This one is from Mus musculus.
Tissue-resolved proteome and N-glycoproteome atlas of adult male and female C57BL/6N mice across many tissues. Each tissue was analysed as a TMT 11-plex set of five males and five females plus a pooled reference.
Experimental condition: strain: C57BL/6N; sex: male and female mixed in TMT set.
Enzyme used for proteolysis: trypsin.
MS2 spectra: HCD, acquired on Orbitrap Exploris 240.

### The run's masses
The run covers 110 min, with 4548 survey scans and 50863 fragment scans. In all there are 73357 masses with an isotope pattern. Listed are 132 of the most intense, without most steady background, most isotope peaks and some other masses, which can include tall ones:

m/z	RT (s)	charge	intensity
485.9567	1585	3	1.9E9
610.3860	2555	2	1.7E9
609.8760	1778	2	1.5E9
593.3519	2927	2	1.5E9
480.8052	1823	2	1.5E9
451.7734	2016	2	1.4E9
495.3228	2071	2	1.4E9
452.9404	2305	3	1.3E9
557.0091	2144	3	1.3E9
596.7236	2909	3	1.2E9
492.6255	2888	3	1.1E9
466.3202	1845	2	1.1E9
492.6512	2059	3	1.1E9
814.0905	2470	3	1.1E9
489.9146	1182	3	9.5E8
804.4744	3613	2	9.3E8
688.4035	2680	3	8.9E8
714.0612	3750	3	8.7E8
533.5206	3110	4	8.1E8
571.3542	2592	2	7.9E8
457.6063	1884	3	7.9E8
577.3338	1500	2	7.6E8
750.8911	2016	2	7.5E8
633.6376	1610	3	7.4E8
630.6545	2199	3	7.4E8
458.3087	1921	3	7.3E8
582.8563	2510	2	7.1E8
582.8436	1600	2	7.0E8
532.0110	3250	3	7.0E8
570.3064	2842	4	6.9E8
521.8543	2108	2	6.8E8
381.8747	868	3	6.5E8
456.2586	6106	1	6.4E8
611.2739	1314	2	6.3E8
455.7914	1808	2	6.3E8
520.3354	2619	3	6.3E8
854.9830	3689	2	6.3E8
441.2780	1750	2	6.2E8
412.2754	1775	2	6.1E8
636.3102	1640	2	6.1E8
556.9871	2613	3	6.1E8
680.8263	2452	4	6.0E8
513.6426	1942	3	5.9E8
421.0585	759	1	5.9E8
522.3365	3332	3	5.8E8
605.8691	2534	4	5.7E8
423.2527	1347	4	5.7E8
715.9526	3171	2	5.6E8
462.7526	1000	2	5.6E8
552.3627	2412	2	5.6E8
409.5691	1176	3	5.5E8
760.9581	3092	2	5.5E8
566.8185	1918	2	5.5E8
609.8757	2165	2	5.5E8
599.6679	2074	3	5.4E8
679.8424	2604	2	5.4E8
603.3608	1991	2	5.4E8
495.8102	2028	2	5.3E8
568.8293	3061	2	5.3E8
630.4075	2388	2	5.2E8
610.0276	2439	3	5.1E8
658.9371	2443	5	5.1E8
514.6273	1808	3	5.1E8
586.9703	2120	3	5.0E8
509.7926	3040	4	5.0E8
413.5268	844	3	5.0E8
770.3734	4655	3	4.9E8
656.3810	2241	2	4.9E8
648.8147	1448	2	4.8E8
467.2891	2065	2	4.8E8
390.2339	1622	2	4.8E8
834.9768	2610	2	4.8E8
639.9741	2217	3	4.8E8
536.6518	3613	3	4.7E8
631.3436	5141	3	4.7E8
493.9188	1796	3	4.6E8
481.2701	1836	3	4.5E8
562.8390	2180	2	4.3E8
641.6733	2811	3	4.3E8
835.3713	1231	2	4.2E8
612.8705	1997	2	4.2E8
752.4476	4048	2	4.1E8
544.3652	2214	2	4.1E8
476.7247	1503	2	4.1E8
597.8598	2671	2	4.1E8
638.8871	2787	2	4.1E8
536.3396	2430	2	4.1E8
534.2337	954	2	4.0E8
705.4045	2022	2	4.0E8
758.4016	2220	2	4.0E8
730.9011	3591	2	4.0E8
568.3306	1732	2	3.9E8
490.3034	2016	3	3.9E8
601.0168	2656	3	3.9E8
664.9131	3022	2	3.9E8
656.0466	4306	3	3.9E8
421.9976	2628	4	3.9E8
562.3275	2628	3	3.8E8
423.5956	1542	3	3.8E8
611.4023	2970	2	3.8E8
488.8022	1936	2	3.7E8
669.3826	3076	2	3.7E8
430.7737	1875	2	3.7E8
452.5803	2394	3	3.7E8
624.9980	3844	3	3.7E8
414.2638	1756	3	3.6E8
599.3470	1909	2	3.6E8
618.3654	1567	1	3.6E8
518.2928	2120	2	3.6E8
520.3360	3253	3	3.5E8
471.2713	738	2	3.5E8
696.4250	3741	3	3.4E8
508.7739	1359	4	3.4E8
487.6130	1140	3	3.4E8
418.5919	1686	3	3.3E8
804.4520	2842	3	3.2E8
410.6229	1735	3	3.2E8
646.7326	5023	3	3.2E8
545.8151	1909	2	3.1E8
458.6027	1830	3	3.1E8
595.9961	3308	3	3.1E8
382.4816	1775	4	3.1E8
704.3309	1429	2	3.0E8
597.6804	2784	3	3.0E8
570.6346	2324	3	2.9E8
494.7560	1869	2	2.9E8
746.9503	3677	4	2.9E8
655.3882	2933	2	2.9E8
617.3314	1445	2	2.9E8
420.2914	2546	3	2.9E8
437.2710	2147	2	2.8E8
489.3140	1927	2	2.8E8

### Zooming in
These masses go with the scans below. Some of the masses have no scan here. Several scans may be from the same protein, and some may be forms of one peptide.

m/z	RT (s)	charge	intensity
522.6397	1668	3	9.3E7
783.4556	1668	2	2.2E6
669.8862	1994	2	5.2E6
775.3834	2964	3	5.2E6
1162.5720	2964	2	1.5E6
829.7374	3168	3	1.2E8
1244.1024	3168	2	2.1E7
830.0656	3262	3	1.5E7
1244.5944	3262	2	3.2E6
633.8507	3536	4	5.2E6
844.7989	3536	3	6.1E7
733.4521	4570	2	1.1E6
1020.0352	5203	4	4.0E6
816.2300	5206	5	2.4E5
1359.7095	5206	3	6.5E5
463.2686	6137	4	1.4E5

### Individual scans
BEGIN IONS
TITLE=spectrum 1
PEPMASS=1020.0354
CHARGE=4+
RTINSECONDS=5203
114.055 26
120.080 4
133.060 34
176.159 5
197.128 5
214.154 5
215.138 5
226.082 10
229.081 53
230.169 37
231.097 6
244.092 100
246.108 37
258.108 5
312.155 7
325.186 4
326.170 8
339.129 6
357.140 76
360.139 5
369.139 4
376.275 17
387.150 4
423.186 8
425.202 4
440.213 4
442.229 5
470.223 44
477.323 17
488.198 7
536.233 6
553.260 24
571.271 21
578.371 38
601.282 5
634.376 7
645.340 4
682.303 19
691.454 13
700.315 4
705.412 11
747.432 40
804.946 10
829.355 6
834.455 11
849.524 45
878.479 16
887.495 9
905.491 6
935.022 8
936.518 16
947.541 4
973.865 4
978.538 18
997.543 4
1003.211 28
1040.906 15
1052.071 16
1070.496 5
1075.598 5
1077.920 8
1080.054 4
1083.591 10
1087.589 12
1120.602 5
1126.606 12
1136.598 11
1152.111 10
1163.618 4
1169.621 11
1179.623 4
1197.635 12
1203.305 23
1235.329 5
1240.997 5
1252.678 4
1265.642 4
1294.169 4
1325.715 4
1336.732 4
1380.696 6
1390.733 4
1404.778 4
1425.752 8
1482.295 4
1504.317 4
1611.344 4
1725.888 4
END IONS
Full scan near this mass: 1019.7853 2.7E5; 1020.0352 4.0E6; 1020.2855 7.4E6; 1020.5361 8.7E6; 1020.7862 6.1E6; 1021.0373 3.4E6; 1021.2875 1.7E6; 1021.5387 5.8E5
Best candidate: [Acetyl]-ADQLTEEQIAEFK[TMT6plex]EAFSLFDK[TMT6plex]DGDGTITTK[TMT6plex] [99%]
Ion assignments: 114.06 [b1]; 120.08 [F immonium]; 197.13 [internal LT-H2O]; 215.14 [internal LT]; 229.08 [b2]; 230.17 [cleaved tag]; 231.10 [internal TE]; 244.09 [internal DQ]; 258.11 [internal EQ]; 339.13 [b3-H2O]; 357.14 [b3]; 360.14 [internal TEE]; 369.14 [internal EEQ-H2O]; 376.28 [y1]; 387.15 [internal EEQ]; 442.23 [a4]; 470.22 [b4]; 477.32 [y2]; 488.20 [internal TEEQ]; 553.26 [b5-H2O]; 571.27 [b5]; 578.37 [y3]; 634.38 [internal EFK[TMT6plex]]; 645.34 [internal DK[TMT6plex]DG]; 682.30 [b6-H2O]; 691.45 [y4]; 700.32 [b6]; 705.41 [internal AEFK[TMT6plex]]; 747.43 [y10^2]; 804.95 [y11^2]; 829.36 [b7]; 849.52 [y6]; 878.48 [y12^2]; 887.50 [y18^3]; 935.02 [y13^2]; 936.52 [y19^3]; 978.54 [y14^2]; 1003.21 [y21^3]; 1040.91 [y22^3]; 1052.07 [y15^2]; 1070.50 [b9]; 1083.59 [y23^3]; 1087.59 [y16^2]; 1126.61 [y24^3]; 1136.60 [y9]; 1152.11 [y17^2]; 1169.62 [y25^3]; 1203.31 [y26^3]; 1241.00 [y27^3]; 1504.32 [y21^2]

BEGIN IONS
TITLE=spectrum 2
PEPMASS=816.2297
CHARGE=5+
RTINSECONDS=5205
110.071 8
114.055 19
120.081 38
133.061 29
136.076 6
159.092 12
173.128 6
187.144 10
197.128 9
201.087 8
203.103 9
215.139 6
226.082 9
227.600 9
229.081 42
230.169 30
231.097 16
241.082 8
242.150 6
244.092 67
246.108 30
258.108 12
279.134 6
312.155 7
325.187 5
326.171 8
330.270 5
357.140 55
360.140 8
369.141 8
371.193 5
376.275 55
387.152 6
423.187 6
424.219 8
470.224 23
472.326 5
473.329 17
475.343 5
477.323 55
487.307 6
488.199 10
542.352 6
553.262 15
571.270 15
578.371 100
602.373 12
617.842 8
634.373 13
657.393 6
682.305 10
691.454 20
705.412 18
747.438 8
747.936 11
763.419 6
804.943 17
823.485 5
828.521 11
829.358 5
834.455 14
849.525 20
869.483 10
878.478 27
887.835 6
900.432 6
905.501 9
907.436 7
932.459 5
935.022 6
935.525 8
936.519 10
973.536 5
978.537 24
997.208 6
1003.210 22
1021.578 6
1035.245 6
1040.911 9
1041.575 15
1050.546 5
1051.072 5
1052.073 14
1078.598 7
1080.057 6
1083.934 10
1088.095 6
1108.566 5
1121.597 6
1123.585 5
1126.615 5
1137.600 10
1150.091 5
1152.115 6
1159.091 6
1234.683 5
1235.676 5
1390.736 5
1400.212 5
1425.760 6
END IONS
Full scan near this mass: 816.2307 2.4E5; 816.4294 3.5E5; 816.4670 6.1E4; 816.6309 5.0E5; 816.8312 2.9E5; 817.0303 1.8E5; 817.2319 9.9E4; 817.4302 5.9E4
Same neutral mass as scan 1, at another charge and at about the same time. Recurring here: that scan's y13^2, y14^2, y15^2, y17^2, y19^3, y21^3, y22^3 and y24^3.
Best candidate: [Acetyl]-ADQLTEEQIAEFK[TMT6plex]EAFSLFDK[TMT6plex]DGDGTITTK[TMT6plex] [99%]
Ion assignments: 114.06 [b1]; 120.08 [F immonium]; 187.14 [internal LT-CO]; 197.13 [internal LT-H2O]; 201.09 [a2]; 203.10 [internal TT]; 215.14 [internal LT]; 229.08 [b2]; 230.17 [cleaved tag]; 231.10 [internal TE]; 242.15 [internal QL]; 244.09 [internal DQ]; 258.11 [internal EQ]; 357.14 [b3]; 360.14 [internal TEE]; 369.14 [internal EEQ-H2O]; 371.19 [internal EQI]; 376.28 [y1]; 387.15 [internal EEQ]; 470.22 [b4]; 477.32 [y2]; 487.31 [internal K[TMT6plex]E]; 488.20 [internal TEEQ]; 553.26 [b5-H2O]; 571.27 [b5]; 578.37 [y3]; 634.37 [internal EFK[TMT6plex]]; 682.31 [b6-H2O]; 691.45 [y4]; 705.41 [internal AEFK[TMT6plex]]; 747.44 [y10^2]; 747.94 [y10^2 iso1]; 763.42 [internal EFK[TMT6plex]E]; 804.94 [y11^2]; 829.36 [b7]; 849.53 [y6]; 869.48 [y12-H2O^2]; 878.48 [y12^2]; 935.02 [y13^2]; 935.53 [y13^2 iso1]; 936.52 [y19^3]; 978.54 [y14^2]; 1003.21 [y21^3]; 1021.58 [y8]; 1040.91 [y22^3]; 1052.07 [y15^2]; 1126.62 [y24^3]; 1152.12 [y17^2]

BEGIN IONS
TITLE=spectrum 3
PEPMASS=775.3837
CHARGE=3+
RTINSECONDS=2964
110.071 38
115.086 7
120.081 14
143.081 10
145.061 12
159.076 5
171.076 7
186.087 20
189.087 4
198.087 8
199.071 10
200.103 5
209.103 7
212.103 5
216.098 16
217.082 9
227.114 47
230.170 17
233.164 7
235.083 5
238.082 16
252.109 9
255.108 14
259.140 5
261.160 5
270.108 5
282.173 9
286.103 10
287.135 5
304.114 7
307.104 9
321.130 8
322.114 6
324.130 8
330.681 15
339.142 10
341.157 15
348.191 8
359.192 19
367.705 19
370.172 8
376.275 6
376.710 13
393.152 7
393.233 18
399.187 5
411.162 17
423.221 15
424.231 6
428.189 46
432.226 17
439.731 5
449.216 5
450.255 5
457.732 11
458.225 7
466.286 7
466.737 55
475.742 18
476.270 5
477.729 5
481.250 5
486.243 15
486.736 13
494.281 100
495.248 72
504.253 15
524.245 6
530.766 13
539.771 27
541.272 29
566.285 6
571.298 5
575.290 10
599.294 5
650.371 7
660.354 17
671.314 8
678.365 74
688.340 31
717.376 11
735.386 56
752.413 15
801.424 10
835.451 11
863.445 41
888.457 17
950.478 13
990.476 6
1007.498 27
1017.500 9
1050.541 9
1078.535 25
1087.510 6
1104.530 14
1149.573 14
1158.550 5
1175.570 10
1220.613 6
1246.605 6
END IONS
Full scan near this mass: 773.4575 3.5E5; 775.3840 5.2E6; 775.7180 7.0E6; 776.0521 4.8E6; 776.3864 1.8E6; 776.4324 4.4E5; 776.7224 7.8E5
Best candidate: [TMT6plex]-YTPSGQSGAAASESLFISNHA [99%]
Ion assignments: 110.07 [H immonium]; 115.09 [internal AA-CO]; 120.08 [F immonium]; 143.08 [internal AA]; 145.06 [internal SG]; 159.08 [internal AS]; 186.09 [internal GQ]; 189.09 [internal SE-CO]; 198.09 [internal QS-H2O]; 199.07 [internal SE-H2O]; 200.10 [internal GAA]; 209.10 [y2-H2O]; 216.10 [internal QS]; 217.08 [internal SE]; 227.11 [y2]; 230.17 [cleaved tag]; 233.16 [internal LF-CO]; 252.11 [internal NH]; 261.16 [internal LF]; 286.10 [internal SES-H2O]; 287.14 [internal SGAA]; 304.11 [internal SES]; 321.13 [internal SNH-H2O]; 324.13 [y3-NH3]; 339.14 [internal SNH]; 341.16 [y3]; 348.19 [internal SLF]; 370.17 [internal PSGQ]; 393.23 [b1]; 411.16 [y4-NH3]; 428.19 [y4]; 466.29 [a2]; 476.27 [b2-H2O]; 494.28 [b2]; 524.25 [y5-NH3]; 541.27 [y5]; 650.37 [a4]; 660.35 [b4-H2O]; 671.31 [y6-NH3]; 678.37 [b4]; 688.34 [y6]; 717.38 [b5-H2O]; 735.39 [b5]; 801.42 [y7]; 835.45 [a6]; 863.45 [b6]; 888.46 [y8]; 950.48 [b7]; 990.48 [b8-NH3]; 1007.50 [b8]; 1017.50 [y9]; 1050.54 [a9]; 1078.54 [b9]; 1087.51 [y10-NH3]; 1104.53 [y10]; 1149.57 [b10]; 1158.55 [y11-NH3]; 1175.57 [y11]; 1220.61 [b11]; 1246.61 [y12]

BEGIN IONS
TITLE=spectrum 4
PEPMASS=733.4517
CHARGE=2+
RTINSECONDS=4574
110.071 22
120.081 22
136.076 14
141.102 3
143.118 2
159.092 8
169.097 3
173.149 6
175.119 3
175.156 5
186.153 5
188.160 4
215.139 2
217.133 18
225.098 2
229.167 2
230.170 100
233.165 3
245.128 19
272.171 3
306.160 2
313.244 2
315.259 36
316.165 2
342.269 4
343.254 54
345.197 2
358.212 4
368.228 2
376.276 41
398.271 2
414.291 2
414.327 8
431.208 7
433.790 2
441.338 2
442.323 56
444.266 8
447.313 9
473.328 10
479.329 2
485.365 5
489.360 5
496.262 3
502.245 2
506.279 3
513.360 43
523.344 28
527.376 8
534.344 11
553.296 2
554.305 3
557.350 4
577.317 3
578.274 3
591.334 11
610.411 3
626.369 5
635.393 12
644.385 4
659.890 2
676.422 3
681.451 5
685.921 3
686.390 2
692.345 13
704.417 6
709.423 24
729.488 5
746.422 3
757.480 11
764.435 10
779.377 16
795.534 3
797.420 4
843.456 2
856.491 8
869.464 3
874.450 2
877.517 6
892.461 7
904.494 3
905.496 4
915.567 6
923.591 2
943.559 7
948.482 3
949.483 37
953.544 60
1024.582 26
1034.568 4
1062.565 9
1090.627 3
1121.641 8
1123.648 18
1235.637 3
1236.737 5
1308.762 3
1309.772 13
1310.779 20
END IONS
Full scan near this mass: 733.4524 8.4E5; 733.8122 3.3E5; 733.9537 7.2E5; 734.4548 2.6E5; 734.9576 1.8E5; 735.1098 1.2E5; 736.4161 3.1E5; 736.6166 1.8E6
Best candidate: [TMT6plex]-IVAPFWFK[TMT6plex] [99%]
Ion assignments: 120.08 [F immonium]; 141.10 [internal AP-CO]; 159.09 [W immonium]; 169.10 [internal AP]; 217.13 [internal PF-CO]; 230.17 [cleaved tag]; 245.13 [internal PF]; 315.26 [a1]; 316.17 [internal APF]; 343.25 [b1]; 376.28 [y1]; 414.33 [a2]; 431.21 [internal PFW]; 442.32 [b2]; 485.37 [a3]; 502.25 [internal APFW]; 513.36 [b3]; 523.34 [y2]; 578.27 [internal PFWF]; 610.41 [b4]; 709.42 [y3]; 729.49 [a5]; 757.48 [b5]; 856.49 [y4]; 915.57 [a6]; 943.56 [b6]; 953.54 [y5]; 1024.58 [y6]; 1090.63 [b7]; 1123.65 [y7]

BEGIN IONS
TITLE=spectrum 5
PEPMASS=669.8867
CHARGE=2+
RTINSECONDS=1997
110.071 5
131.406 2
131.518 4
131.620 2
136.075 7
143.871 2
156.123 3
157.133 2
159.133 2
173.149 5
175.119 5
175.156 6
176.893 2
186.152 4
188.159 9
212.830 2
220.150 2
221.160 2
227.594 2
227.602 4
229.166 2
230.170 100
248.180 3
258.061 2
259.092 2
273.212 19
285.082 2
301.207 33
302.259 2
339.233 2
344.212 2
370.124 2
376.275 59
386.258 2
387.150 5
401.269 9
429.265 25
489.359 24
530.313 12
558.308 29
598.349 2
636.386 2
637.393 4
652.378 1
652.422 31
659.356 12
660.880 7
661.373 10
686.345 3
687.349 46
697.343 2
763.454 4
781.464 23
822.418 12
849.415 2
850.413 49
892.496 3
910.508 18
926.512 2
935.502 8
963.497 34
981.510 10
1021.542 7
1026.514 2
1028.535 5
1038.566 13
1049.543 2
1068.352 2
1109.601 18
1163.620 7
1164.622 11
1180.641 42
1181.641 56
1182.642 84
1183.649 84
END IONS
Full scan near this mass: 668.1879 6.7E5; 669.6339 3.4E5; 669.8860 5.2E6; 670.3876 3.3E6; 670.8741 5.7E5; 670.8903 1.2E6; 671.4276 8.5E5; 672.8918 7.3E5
Best candidate: [TMT6plex]-AQEEYIK[TMT6plex] [99%]
Ion assignments: 136.08 [Y immonium]; 230.17 [cleaved tag]; 259.09 [internal EE]; 273.21 [a1]; 301.21 [b1]; 376.28 [y1]; 387.15 [internal QEE]; 401.27 [a2]; 429.27 [b2]; 489.36 [y2]; 530.31 [a3]; 558.31 [b3]; 652.42 [y3]; 659.36 [a4]; 660.88 [precursor-H2O^2]; 661.37 [precursor-NH3^2]; 687.35 [b4]; 763.45 [y4-H2O]; 781.46 [y4]; 822.42 [a5]; 850.41 [b5]; 892.50 [y5-H2O]; 910.51 [y5]; 935.50 [a6]; 963.50 [b6]; 1021.54 [y6-NH3]; 1038.57 [y6]

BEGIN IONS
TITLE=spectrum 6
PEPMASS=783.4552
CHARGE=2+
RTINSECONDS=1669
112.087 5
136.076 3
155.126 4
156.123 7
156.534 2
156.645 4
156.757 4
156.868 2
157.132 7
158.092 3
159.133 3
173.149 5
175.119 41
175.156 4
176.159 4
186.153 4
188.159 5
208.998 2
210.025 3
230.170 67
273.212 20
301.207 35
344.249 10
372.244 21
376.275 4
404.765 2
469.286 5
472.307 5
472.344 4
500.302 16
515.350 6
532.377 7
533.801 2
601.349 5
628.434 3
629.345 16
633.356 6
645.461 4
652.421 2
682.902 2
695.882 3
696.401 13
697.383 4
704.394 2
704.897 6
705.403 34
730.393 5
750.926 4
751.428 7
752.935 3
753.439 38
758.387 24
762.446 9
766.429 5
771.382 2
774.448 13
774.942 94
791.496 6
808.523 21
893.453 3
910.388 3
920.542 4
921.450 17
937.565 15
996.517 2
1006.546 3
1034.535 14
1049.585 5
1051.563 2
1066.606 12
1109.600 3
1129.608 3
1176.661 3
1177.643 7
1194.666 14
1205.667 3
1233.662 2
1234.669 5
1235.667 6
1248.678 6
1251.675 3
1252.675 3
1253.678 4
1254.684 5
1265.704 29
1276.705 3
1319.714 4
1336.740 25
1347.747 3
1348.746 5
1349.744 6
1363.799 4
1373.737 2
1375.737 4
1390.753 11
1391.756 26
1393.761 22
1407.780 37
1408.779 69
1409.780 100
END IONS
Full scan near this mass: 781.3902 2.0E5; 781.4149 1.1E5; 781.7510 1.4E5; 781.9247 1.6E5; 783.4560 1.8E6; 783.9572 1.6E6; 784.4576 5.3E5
Best candidate: [TMT6plex]-AAQEEYIK[TMT6plex]R [99%]
Ion assignments: 112.09 [R-NH3 immonium]; 136.08 [Y immonium]; 158.09 [y1-NH3]; 175.12 [y1]; 230.17 [cleaved tag]; 273.21 [a1]; 301.21 [b1]; 344.25 [a2]; 372.24 [b2]; 404.77 [y4^2]; 469.29 [y5^2]; 472.31 [a3]; 500.30 [b3]; 515.35 [y2-NH3]; 532.38 [y2]; 601.35 [a4]; 628.43 [y3-NH3]; 629.35 [b4]; 633.36 [y8^2]; 645.46 [y3]; 696.40 [b8^2]; 730.39 [a5]; 758.39 [b5]; 774.45 [precursor-H2O^2]; 774.94 [precursor-NH3^2]; 791.50 [y4-NH3]; 808.52 [y4]; 893.45 [a6]; 920.54 [y5-NH3]; 921.45 [b6]; 937.57 [y5]; 1006.55 [a7]; 1034.54 [b7]; 1049.59 [y6-NH3]; 1066.61 [y6]; 1176.66 [y7-H2O]; 1177.64 [y7-NH3]; 1194.67 [y7]; 1248.68 [y8-NH3]; 1265.70 [y8]

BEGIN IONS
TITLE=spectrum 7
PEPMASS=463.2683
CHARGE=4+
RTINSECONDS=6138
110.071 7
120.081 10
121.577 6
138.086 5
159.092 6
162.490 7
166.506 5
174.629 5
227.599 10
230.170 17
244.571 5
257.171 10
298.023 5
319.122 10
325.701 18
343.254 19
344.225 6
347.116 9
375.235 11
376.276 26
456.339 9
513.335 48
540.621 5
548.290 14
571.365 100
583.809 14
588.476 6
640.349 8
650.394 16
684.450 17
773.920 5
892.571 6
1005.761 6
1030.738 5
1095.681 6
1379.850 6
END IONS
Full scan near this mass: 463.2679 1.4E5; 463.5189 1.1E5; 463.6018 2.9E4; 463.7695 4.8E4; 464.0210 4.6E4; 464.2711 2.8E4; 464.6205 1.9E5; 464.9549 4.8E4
Best candidate: [TMT6plex]-ILDIAC[Carbamidomethyl]WVHHK[TMT6plex] [99%]
Ion assignments: 110.07 [H immonium]; 159.09 [W immonium]; 230.17 [cleaved tag]; 257.17 [y2^2]; 319.12 [internal C[Carbamidomethyl]W-CO]; 325.70 [y3^2]; 343.25 [b1]; 347.12 [internal C[Carbamidomethyl]W]; 375.24 [y4^2]; 376.28 [y1]; 456.34 [b2]; 513.34 [y2]; 548.29 [y6^2]; 571.37 [b3]; 583.81 [y7^2]; 640.35 [y8^2]; 650.39 [y3]; 684.45 [b4]

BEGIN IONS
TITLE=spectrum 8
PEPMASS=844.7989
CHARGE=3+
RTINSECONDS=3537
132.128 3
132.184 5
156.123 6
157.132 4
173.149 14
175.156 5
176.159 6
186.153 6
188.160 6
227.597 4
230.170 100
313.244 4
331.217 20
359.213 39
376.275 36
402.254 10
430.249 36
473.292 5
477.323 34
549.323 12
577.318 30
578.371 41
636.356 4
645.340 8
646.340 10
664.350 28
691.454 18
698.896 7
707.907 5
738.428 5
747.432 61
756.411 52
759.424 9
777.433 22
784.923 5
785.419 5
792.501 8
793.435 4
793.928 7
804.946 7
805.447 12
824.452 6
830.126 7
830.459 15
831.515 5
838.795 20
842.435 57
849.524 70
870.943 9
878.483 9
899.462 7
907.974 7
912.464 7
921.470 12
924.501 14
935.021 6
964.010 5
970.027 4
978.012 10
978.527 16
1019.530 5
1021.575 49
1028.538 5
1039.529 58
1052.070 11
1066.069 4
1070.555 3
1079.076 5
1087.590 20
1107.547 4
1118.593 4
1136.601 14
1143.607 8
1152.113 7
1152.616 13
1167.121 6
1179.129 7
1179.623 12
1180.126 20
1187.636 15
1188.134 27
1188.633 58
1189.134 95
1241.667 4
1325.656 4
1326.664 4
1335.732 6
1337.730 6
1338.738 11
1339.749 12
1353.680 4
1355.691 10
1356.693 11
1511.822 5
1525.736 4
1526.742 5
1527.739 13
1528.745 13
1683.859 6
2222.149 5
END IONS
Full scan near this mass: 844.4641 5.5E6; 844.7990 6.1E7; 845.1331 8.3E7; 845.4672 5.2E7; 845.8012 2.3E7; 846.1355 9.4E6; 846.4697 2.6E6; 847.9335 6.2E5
Relative to scan 2, the neutral mass is about 1544.74 Da lighter. Recurring here: that scan's y4, y6, y8, y10^2, y11^2, y12^2, y13^2 and y15^2.
Best candidate: [TMT6plex]-EAFSLFDK[TMT6plex]DGDGTITTK[TMT6plex] [99%]
Ion assignments: 230.17 [cleaved tag]; 331.22 [a1]; 359.21 [b1]; 376.28 [y1]; 402.25 [a2]; 430.25 [b2]; 473.29 [internal DK[TMT6plex]]; 477.32 [y2]; 549.32 [a3]; 577.32 [b3]; 578.37 [y3]; 636.36 [a4]; 645.34 [internal DK[TMT6plex]DG]; 646.34 [b4-H2O]; 664.35 [b4]; 691.45 [y4]; 698.90 [b8^2]; 738.43 [y10-H2O^2]; 747.43 [y10^2]; 756.41 [b9^2]; 759.42 [b5-H2O]; 777.43 [b5]; 784.92 [b10^2]; 785.42 [b10^2 iso1]; 792.50 [y5]; 804.95 [y11^2]; 805.45 [y11^2 iso1]; 831.52 [y6-H2O]; 838.80 [precursor-H2O^3]; 842.44 [b11^2]; 849.52 [y6]; 870.94 [b12^2]; 878.48 [y12^2]; 912.46 [b13-H2O^2]; 921.47 [b13^2]; 924.50 [b6]; 935.02 [y13^2]; 970.03 [y14-NH3^2]; 978.01 [b14^2]; 1019.53 [b15-H2O^2]; 1021.58 [y8]; 1028.54 [b15^2]; 1039.53 [b7]; 1052.07 [y15^2]; 1070.56 [b16-NH3^2]; 1087.59 [y16^2]; 1118.59 [y9-H2O]; 1136.60 [y9]; 1511.82 [b9]; 1683.86 [b11]

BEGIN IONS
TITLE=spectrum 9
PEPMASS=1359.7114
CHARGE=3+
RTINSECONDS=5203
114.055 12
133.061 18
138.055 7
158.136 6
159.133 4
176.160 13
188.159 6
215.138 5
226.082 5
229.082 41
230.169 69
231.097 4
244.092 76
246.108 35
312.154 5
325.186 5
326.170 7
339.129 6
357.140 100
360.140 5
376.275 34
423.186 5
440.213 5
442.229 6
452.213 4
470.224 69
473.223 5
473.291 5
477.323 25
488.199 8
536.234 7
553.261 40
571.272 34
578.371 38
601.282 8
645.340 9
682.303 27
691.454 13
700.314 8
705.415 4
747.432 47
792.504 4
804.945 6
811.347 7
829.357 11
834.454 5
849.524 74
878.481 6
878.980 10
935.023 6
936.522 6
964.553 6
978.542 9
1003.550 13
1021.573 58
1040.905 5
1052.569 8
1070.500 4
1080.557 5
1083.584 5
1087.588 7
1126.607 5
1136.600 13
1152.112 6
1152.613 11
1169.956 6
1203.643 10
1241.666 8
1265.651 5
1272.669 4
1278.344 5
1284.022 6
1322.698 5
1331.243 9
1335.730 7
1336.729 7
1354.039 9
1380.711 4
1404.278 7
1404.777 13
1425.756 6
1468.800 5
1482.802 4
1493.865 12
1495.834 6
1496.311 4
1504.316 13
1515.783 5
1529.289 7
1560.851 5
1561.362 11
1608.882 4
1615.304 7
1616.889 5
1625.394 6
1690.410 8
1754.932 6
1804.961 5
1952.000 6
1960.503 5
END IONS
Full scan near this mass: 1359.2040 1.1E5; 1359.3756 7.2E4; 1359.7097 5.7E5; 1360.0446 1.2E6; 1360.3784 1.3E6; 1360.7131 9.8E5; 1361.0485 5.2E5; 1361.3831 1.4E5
The same neutral mass as scan 1, at another charge and at about the same time. Recurring here: that scan's y10^2, y11^2, y12^2, y13^2, y14^2, y16^2, y17^2 and y21^2.
Best candidate: [Acetyl]-ADQLTEEQIAEFK[TMT6plex]EAFSLFDK[TMT6plex]DGDGTITTK[TMT6plex] [99%]
Ion assignments: 114.06 [b1]; 215.14 [internal LT]; 229.08 [b2]; 230.17 [cleaved tag]; 231.10 [internal TE]; 244.09 [internal DQ]; 339.13 [b3-H2O]; 357.14 [b3]; 360.14 [internal TEE]; 376.28 [y1]; 442.23 [a4]; 452.21 [b4-H2O]; 470.22 [b4]; 473.22 [internal LTEE]; 473.29 [internal DK[TMT6plex]]; 477.32 [y2]; 488.20 [internal TEEQ]; 553.26 [b5-H2O]; 571.27 [b5]; 578.37 [y3]; 645.34 [internal DK[TMT6plex]DG]; 682.30 [b6-H2O]; 691.45 [y4]; 700.31 [b6]; 705.42 [internal AEFK[TMT6plex]]; 747.43 [y10^2]; 792.50 [y5]; 804.95 [y11^2]; 811.35 [b7-H2O]; 829.36 [b7]; 849.52 [y6]; 878.48 [y12^2]; 878.98 [y12^2 iso1]; 935.02 [y13^2]; 964.55 [y7]; 978.54 [y14^2]; 1021.57 [y8]; 1070.50 [b9]; 1087.59 [y16^2]; 1136.60 [y9]; 1152.11 [y17^2]; 1152.61 [y17^2 iso1]; 1354.04 [precursor-NH3^3]; 1404.28 [y19^2]; 1404.78 [y19^2 iso1]; 1468.80 [y20^2]; 1493.87 [y10]; 1504.32 [y21^2]; 1560.85 [y22^2]; 1561.36 [y22^2 iso1]; 1608.88 [y11]

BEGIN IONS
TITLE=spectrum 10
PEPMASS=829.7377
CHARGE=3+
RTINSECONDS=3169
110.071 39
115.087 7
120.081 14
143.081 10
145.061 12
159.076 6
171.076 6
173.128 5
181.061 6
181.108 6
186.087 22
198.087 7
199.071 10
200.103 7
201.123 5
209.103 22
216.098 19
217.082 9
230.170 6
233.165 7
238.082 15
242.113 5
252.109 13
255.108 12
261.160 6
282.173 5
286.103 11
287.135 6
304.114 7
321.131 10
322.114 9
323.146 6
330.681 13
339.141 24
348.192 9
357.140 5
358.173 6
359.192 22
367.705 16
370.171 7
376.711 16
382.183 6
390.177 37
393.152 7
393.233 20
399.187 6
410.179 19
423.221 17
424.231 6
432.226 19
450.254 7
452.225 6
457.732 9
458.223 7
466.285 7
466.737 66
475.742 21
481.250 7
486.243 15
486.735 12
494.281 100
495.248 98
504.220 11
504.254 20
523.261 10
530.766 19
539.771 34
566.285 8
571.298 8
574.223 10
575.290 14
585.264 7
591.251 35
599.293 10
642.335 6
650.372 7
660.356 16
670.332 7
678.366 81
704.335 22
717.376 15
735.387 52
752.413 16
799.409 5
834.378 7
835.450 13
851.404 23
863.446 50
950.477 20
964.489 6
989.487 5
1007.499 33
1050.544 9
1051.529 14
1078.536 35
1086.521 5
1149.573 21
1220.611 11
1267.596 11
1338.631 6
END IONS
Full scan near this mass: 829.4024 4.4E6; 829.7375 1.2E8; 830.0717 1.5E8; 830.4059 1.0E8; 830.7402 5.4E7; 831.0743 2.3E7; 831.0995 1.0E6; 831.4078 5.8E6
Against scan 3, this peptide measures about 163.06 Da heavier. Shared peaks include scan 3's b4, b5, b6, b7, b8, b9, b10 and b11. Moved by the same mass: that scan's y2 to 390.18 (y3 here), y3 to 504.22 (y4 here), y4 to 591.25 (y5 here), y5 to 704.34 (y6 here), y6 to 851.40 (y7 here).
Best candidate: [TMT6plex]-YTPSGQSGAAASESLFISNHAY [99%]
Ion assignments: 110.07 [H immonium]; 115.09 [internal AA-CO]; 120.08 [F immonium]; 143.08 [internal AA]; 145.06 [internal SG]; 159.08 [internal AS]; 173.13 [internal SL-CO]; 181.11 [internal HA-CO]; 186.09 [internal GQ]; 198.09 [internal QS-H2O]; 199.07 [internal SE-H2O]; 200.10 [internal GAA]; 201.12 [internal SL]; 209.10 [internal HA]; 216.10 [internal QS]; 217.08 [internal SE]; 230.17 [cleaved tag]; 233.17 [internal LF-CO]; 242.11 [internal PSG]; 252.11 [internal NH]; 261.16 [internal LF]; 286.10 [internal SES-H2O]; 287.14 [internal SGAA]; 304.11 [internal SES]; 321.13 [internal SNH-H2O]; 323.15 [internal NHA]; 339.14 [internal SNH]; 348.19 [internal SLF]; 370.17 [internal PSGQ]; 390.18 [y3]; 393.23 [b1]; 410.18 [internal SNHA]; 452.23 [internal ISNH]; 466.29 [a2]; 494.28 [b2]; 504.22 [y4]; 574.22 [y5-NH3]; 591.25 [y5]; 650.37 [a4]; 660.36 [b4-H2O]; 678.37 [b4]; 704.34 [y6]; 717.38 [b5-H2O]; 735.39 [b5]; 834.38 [y7-NH3]; 835.45 [a6]; 851.40 [y7]; 863.45 [b6]; 950.48 [b7]; 964.49 [y8]; 989.49 [b8-H2O]; 1007.50 [b8]; 1050.54 [a9]; 1051.53 [y9]; 1078.54 [b9]; 1149.57 [b10]; 1220.61 [b11]; 1267.60 [y11]; 1338.63 [y12]

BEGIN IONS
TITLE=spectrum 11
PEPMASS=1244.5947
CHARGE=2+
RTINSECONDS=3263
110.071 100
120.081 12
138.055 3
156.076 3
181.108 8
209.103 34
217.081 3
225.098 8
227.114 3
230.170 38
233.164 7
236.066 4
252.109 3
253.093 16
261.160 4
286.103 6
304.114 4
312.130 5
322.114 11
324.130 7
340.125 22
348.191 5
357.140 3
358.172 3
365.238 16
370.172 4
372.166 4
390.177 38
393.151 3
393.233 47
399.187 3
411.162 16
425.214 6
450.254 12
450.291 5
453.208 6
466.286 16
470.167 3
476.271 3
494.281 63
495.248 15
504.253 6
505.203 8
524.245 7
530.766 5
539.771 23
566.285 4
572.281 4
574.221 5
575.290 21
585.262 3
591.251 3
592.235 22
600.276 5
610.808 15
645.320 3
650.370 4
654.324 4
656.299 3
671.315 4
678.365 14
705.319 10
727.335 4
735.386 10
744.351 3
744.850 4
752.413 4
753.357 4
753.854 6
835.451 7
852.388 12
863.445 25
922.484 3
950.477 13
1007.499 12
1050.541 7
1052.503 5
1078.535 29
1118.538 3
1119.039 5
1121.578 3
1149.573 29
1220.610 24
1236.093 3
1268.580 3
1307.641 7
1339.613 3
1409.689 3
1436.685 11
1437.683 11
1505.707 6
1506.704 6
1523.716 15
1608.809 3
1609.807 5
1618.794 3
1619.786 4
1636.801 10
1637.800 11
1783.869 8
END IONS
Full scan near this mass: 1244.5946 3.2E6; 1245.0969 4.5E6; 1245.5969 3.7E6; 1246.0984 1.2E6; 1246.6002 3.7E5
Against scan 10, this peptide measures about 0.98 Da heavier. Shared peaks include scan 10's b5, b6, b7, b8, b9, b10, b11 and y3. Moved by the same mass: scan 10's y4 to 505.20, y5 to 592.24, y6 to 705.32, y7 to 852.39, y9 to 1052.50.
Best candidate: [TMT6plex]-YTPSGQSGAAASESLFISN[Deamidated]HAY [99%]
Ion assignments: 110.07 [H immonium]; 120.08 [F immonium]; 181.11 [internal HA-CO]; 209.10 [internal HA]; 217.08 [internal SE]; 225.10 [internal N[Deamidated]H-CO]; 230.17 [cleaved tag]; 233.16 [internal LF-CO]; 253.09 [internal N[Deamidated]H]; 261.16 [internal LF]; 286.10 [internal SES-H2O]; 304.11 [internal SES]; 322.11 [internal SN[Deamidated]H-H2O]; 324.13 [internal N[Deamidated]HA]; 340.13 [internal SN[Deamidated]H]; 348.19 [internal SLF]; 365.24 [a1]; 370.17 [internal PSGQ]; 372.17 [y3-H2O]; 390.18 [y3]; 393.23 [b1]; 411.16 [internal SN[Deamidated]HA]; 453.21 [internal ISN[Deamidated]H]; 466.29 [a2]; 476.27 [b2-H2O]; 494.28 [b2]; 505.20 [y4]; 574.22 [y5-H2O]; 592.24 [y5]; 650.37 [a4]; 678.37 [b4]; 705.32 [y6]; 735.39 [b5]; 835.45 [a6]; 852.39 [y7]; 863.45 [b6]; 922.48 [a7]; 950.48 [b7]; 1007.50 [b8]; 1050.54 [a9]; 1052.50 [y9]; 1078.54 [b9]; 1118.54 [b20^2]; 1119.04 [b20^2 iso1]; 1121.58 [a10]; 1149.57 [b10]; 1220.61 [b11]; 1268.58 [y11]; 1307.64 [b12]; 1339.61 [y12]; 1436.69 [b13]; 1437.68 [b13 iso1]; 1505.71 [b14-H2O]; 1506.70 [b14-H2O iso1]; 1523.72 [b14]; 1608.81 [a15]; 1609.81 [a15 iso1]; 1618.79 [b15-H2O]; 1619.79 [b15-NH3]; 1636.80 [b15]; 1637.80 [b15 iso1]; 1783.87 [b16]

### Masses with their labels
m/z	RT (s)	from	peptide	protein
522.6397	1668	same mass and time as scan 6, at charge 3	[TMT6plex]-AAQEEYIK[TMT6plex]R	Aldoa
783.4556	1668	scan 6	[TMT6plex]-AAQEEYIK[TMT6plex]R	Aldoa
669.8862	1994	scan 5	[TMT6plex]-AQEEYIK[TMT6plex]	Aldoa
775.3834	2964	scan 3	[TMT6plex]-YTPSGQSGAAASESLFISNHA	Aldoa
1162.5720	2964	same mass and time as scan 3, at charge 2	[TMT6plex]-YTPSGQSGAAASESLFISNHA	Aldoa
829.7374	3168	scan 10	[TMT6plex]-YTPSGQSGAAASESLFISNHAY	Aldoa
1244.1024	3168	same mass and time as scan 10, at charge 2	[TMT6plex]-YTPSGQSGAAASESLFISNHAY	Aldoa
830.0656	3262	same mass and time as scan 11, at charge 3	[TMT6plex]-YTPSGQSGAAASESLFISN[Deamidated]HAY	Aldoa
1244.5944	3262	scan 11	[TMT6plex]-YTPSGQSGAAASESLFISN[Deamidated]HAY	Aldoa
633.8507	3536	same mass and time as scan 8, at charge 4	[TMT6plex]-EAFSLFDK[TMT6plex]DGDGTITTK[TMT6plex]	Calm1
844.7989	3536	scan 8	[TMT6plex]-EAFSLFDK[TMT6plex]DGDGTITTK[TMT6plex]	Calm1
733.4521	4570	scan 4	[TMT6plex]-IVAPFWFK[TMT6plex]	Eci1
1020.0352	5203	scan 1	[Acetyl]-ADQLTEEQIAEFK[TMT6plex]EAFSLFDK[TMT6plex]DGDGTITTK[TMT6plex]	Calm1
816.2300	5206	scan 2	[Acetyl]-ADQLTEEQIAEFK[TMT6plex]EAFSLFDK[TMT6plex]DGDGTITTK[TMT6plex]	Calm1
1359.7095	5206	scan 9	[Acetyl]-ADQLTEEQIAEFK[TMT6plex]EAFSLFDK[TMT6plex]DGDGTITTK[TMT6plex]	Calm1
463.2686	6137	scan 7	[TMT6plex]-ILDIAC[Carbamidomethyl]WVHHK[TMT6plex]	Ctsd

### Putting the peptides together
- Scans 1, 2, 8 and 9: 2 peptides of Calmodulin-1 (Calm1, P0DP26). These scans cover residues 2-31 of its 149 residues.
- Scans 3, 5, 6, 10 and 11: 4 peptides of Fructose-bisphosphate aldolase A (Aldoa, P05064). These scans cover residues 323-331 and 343-364 of its 364 residues.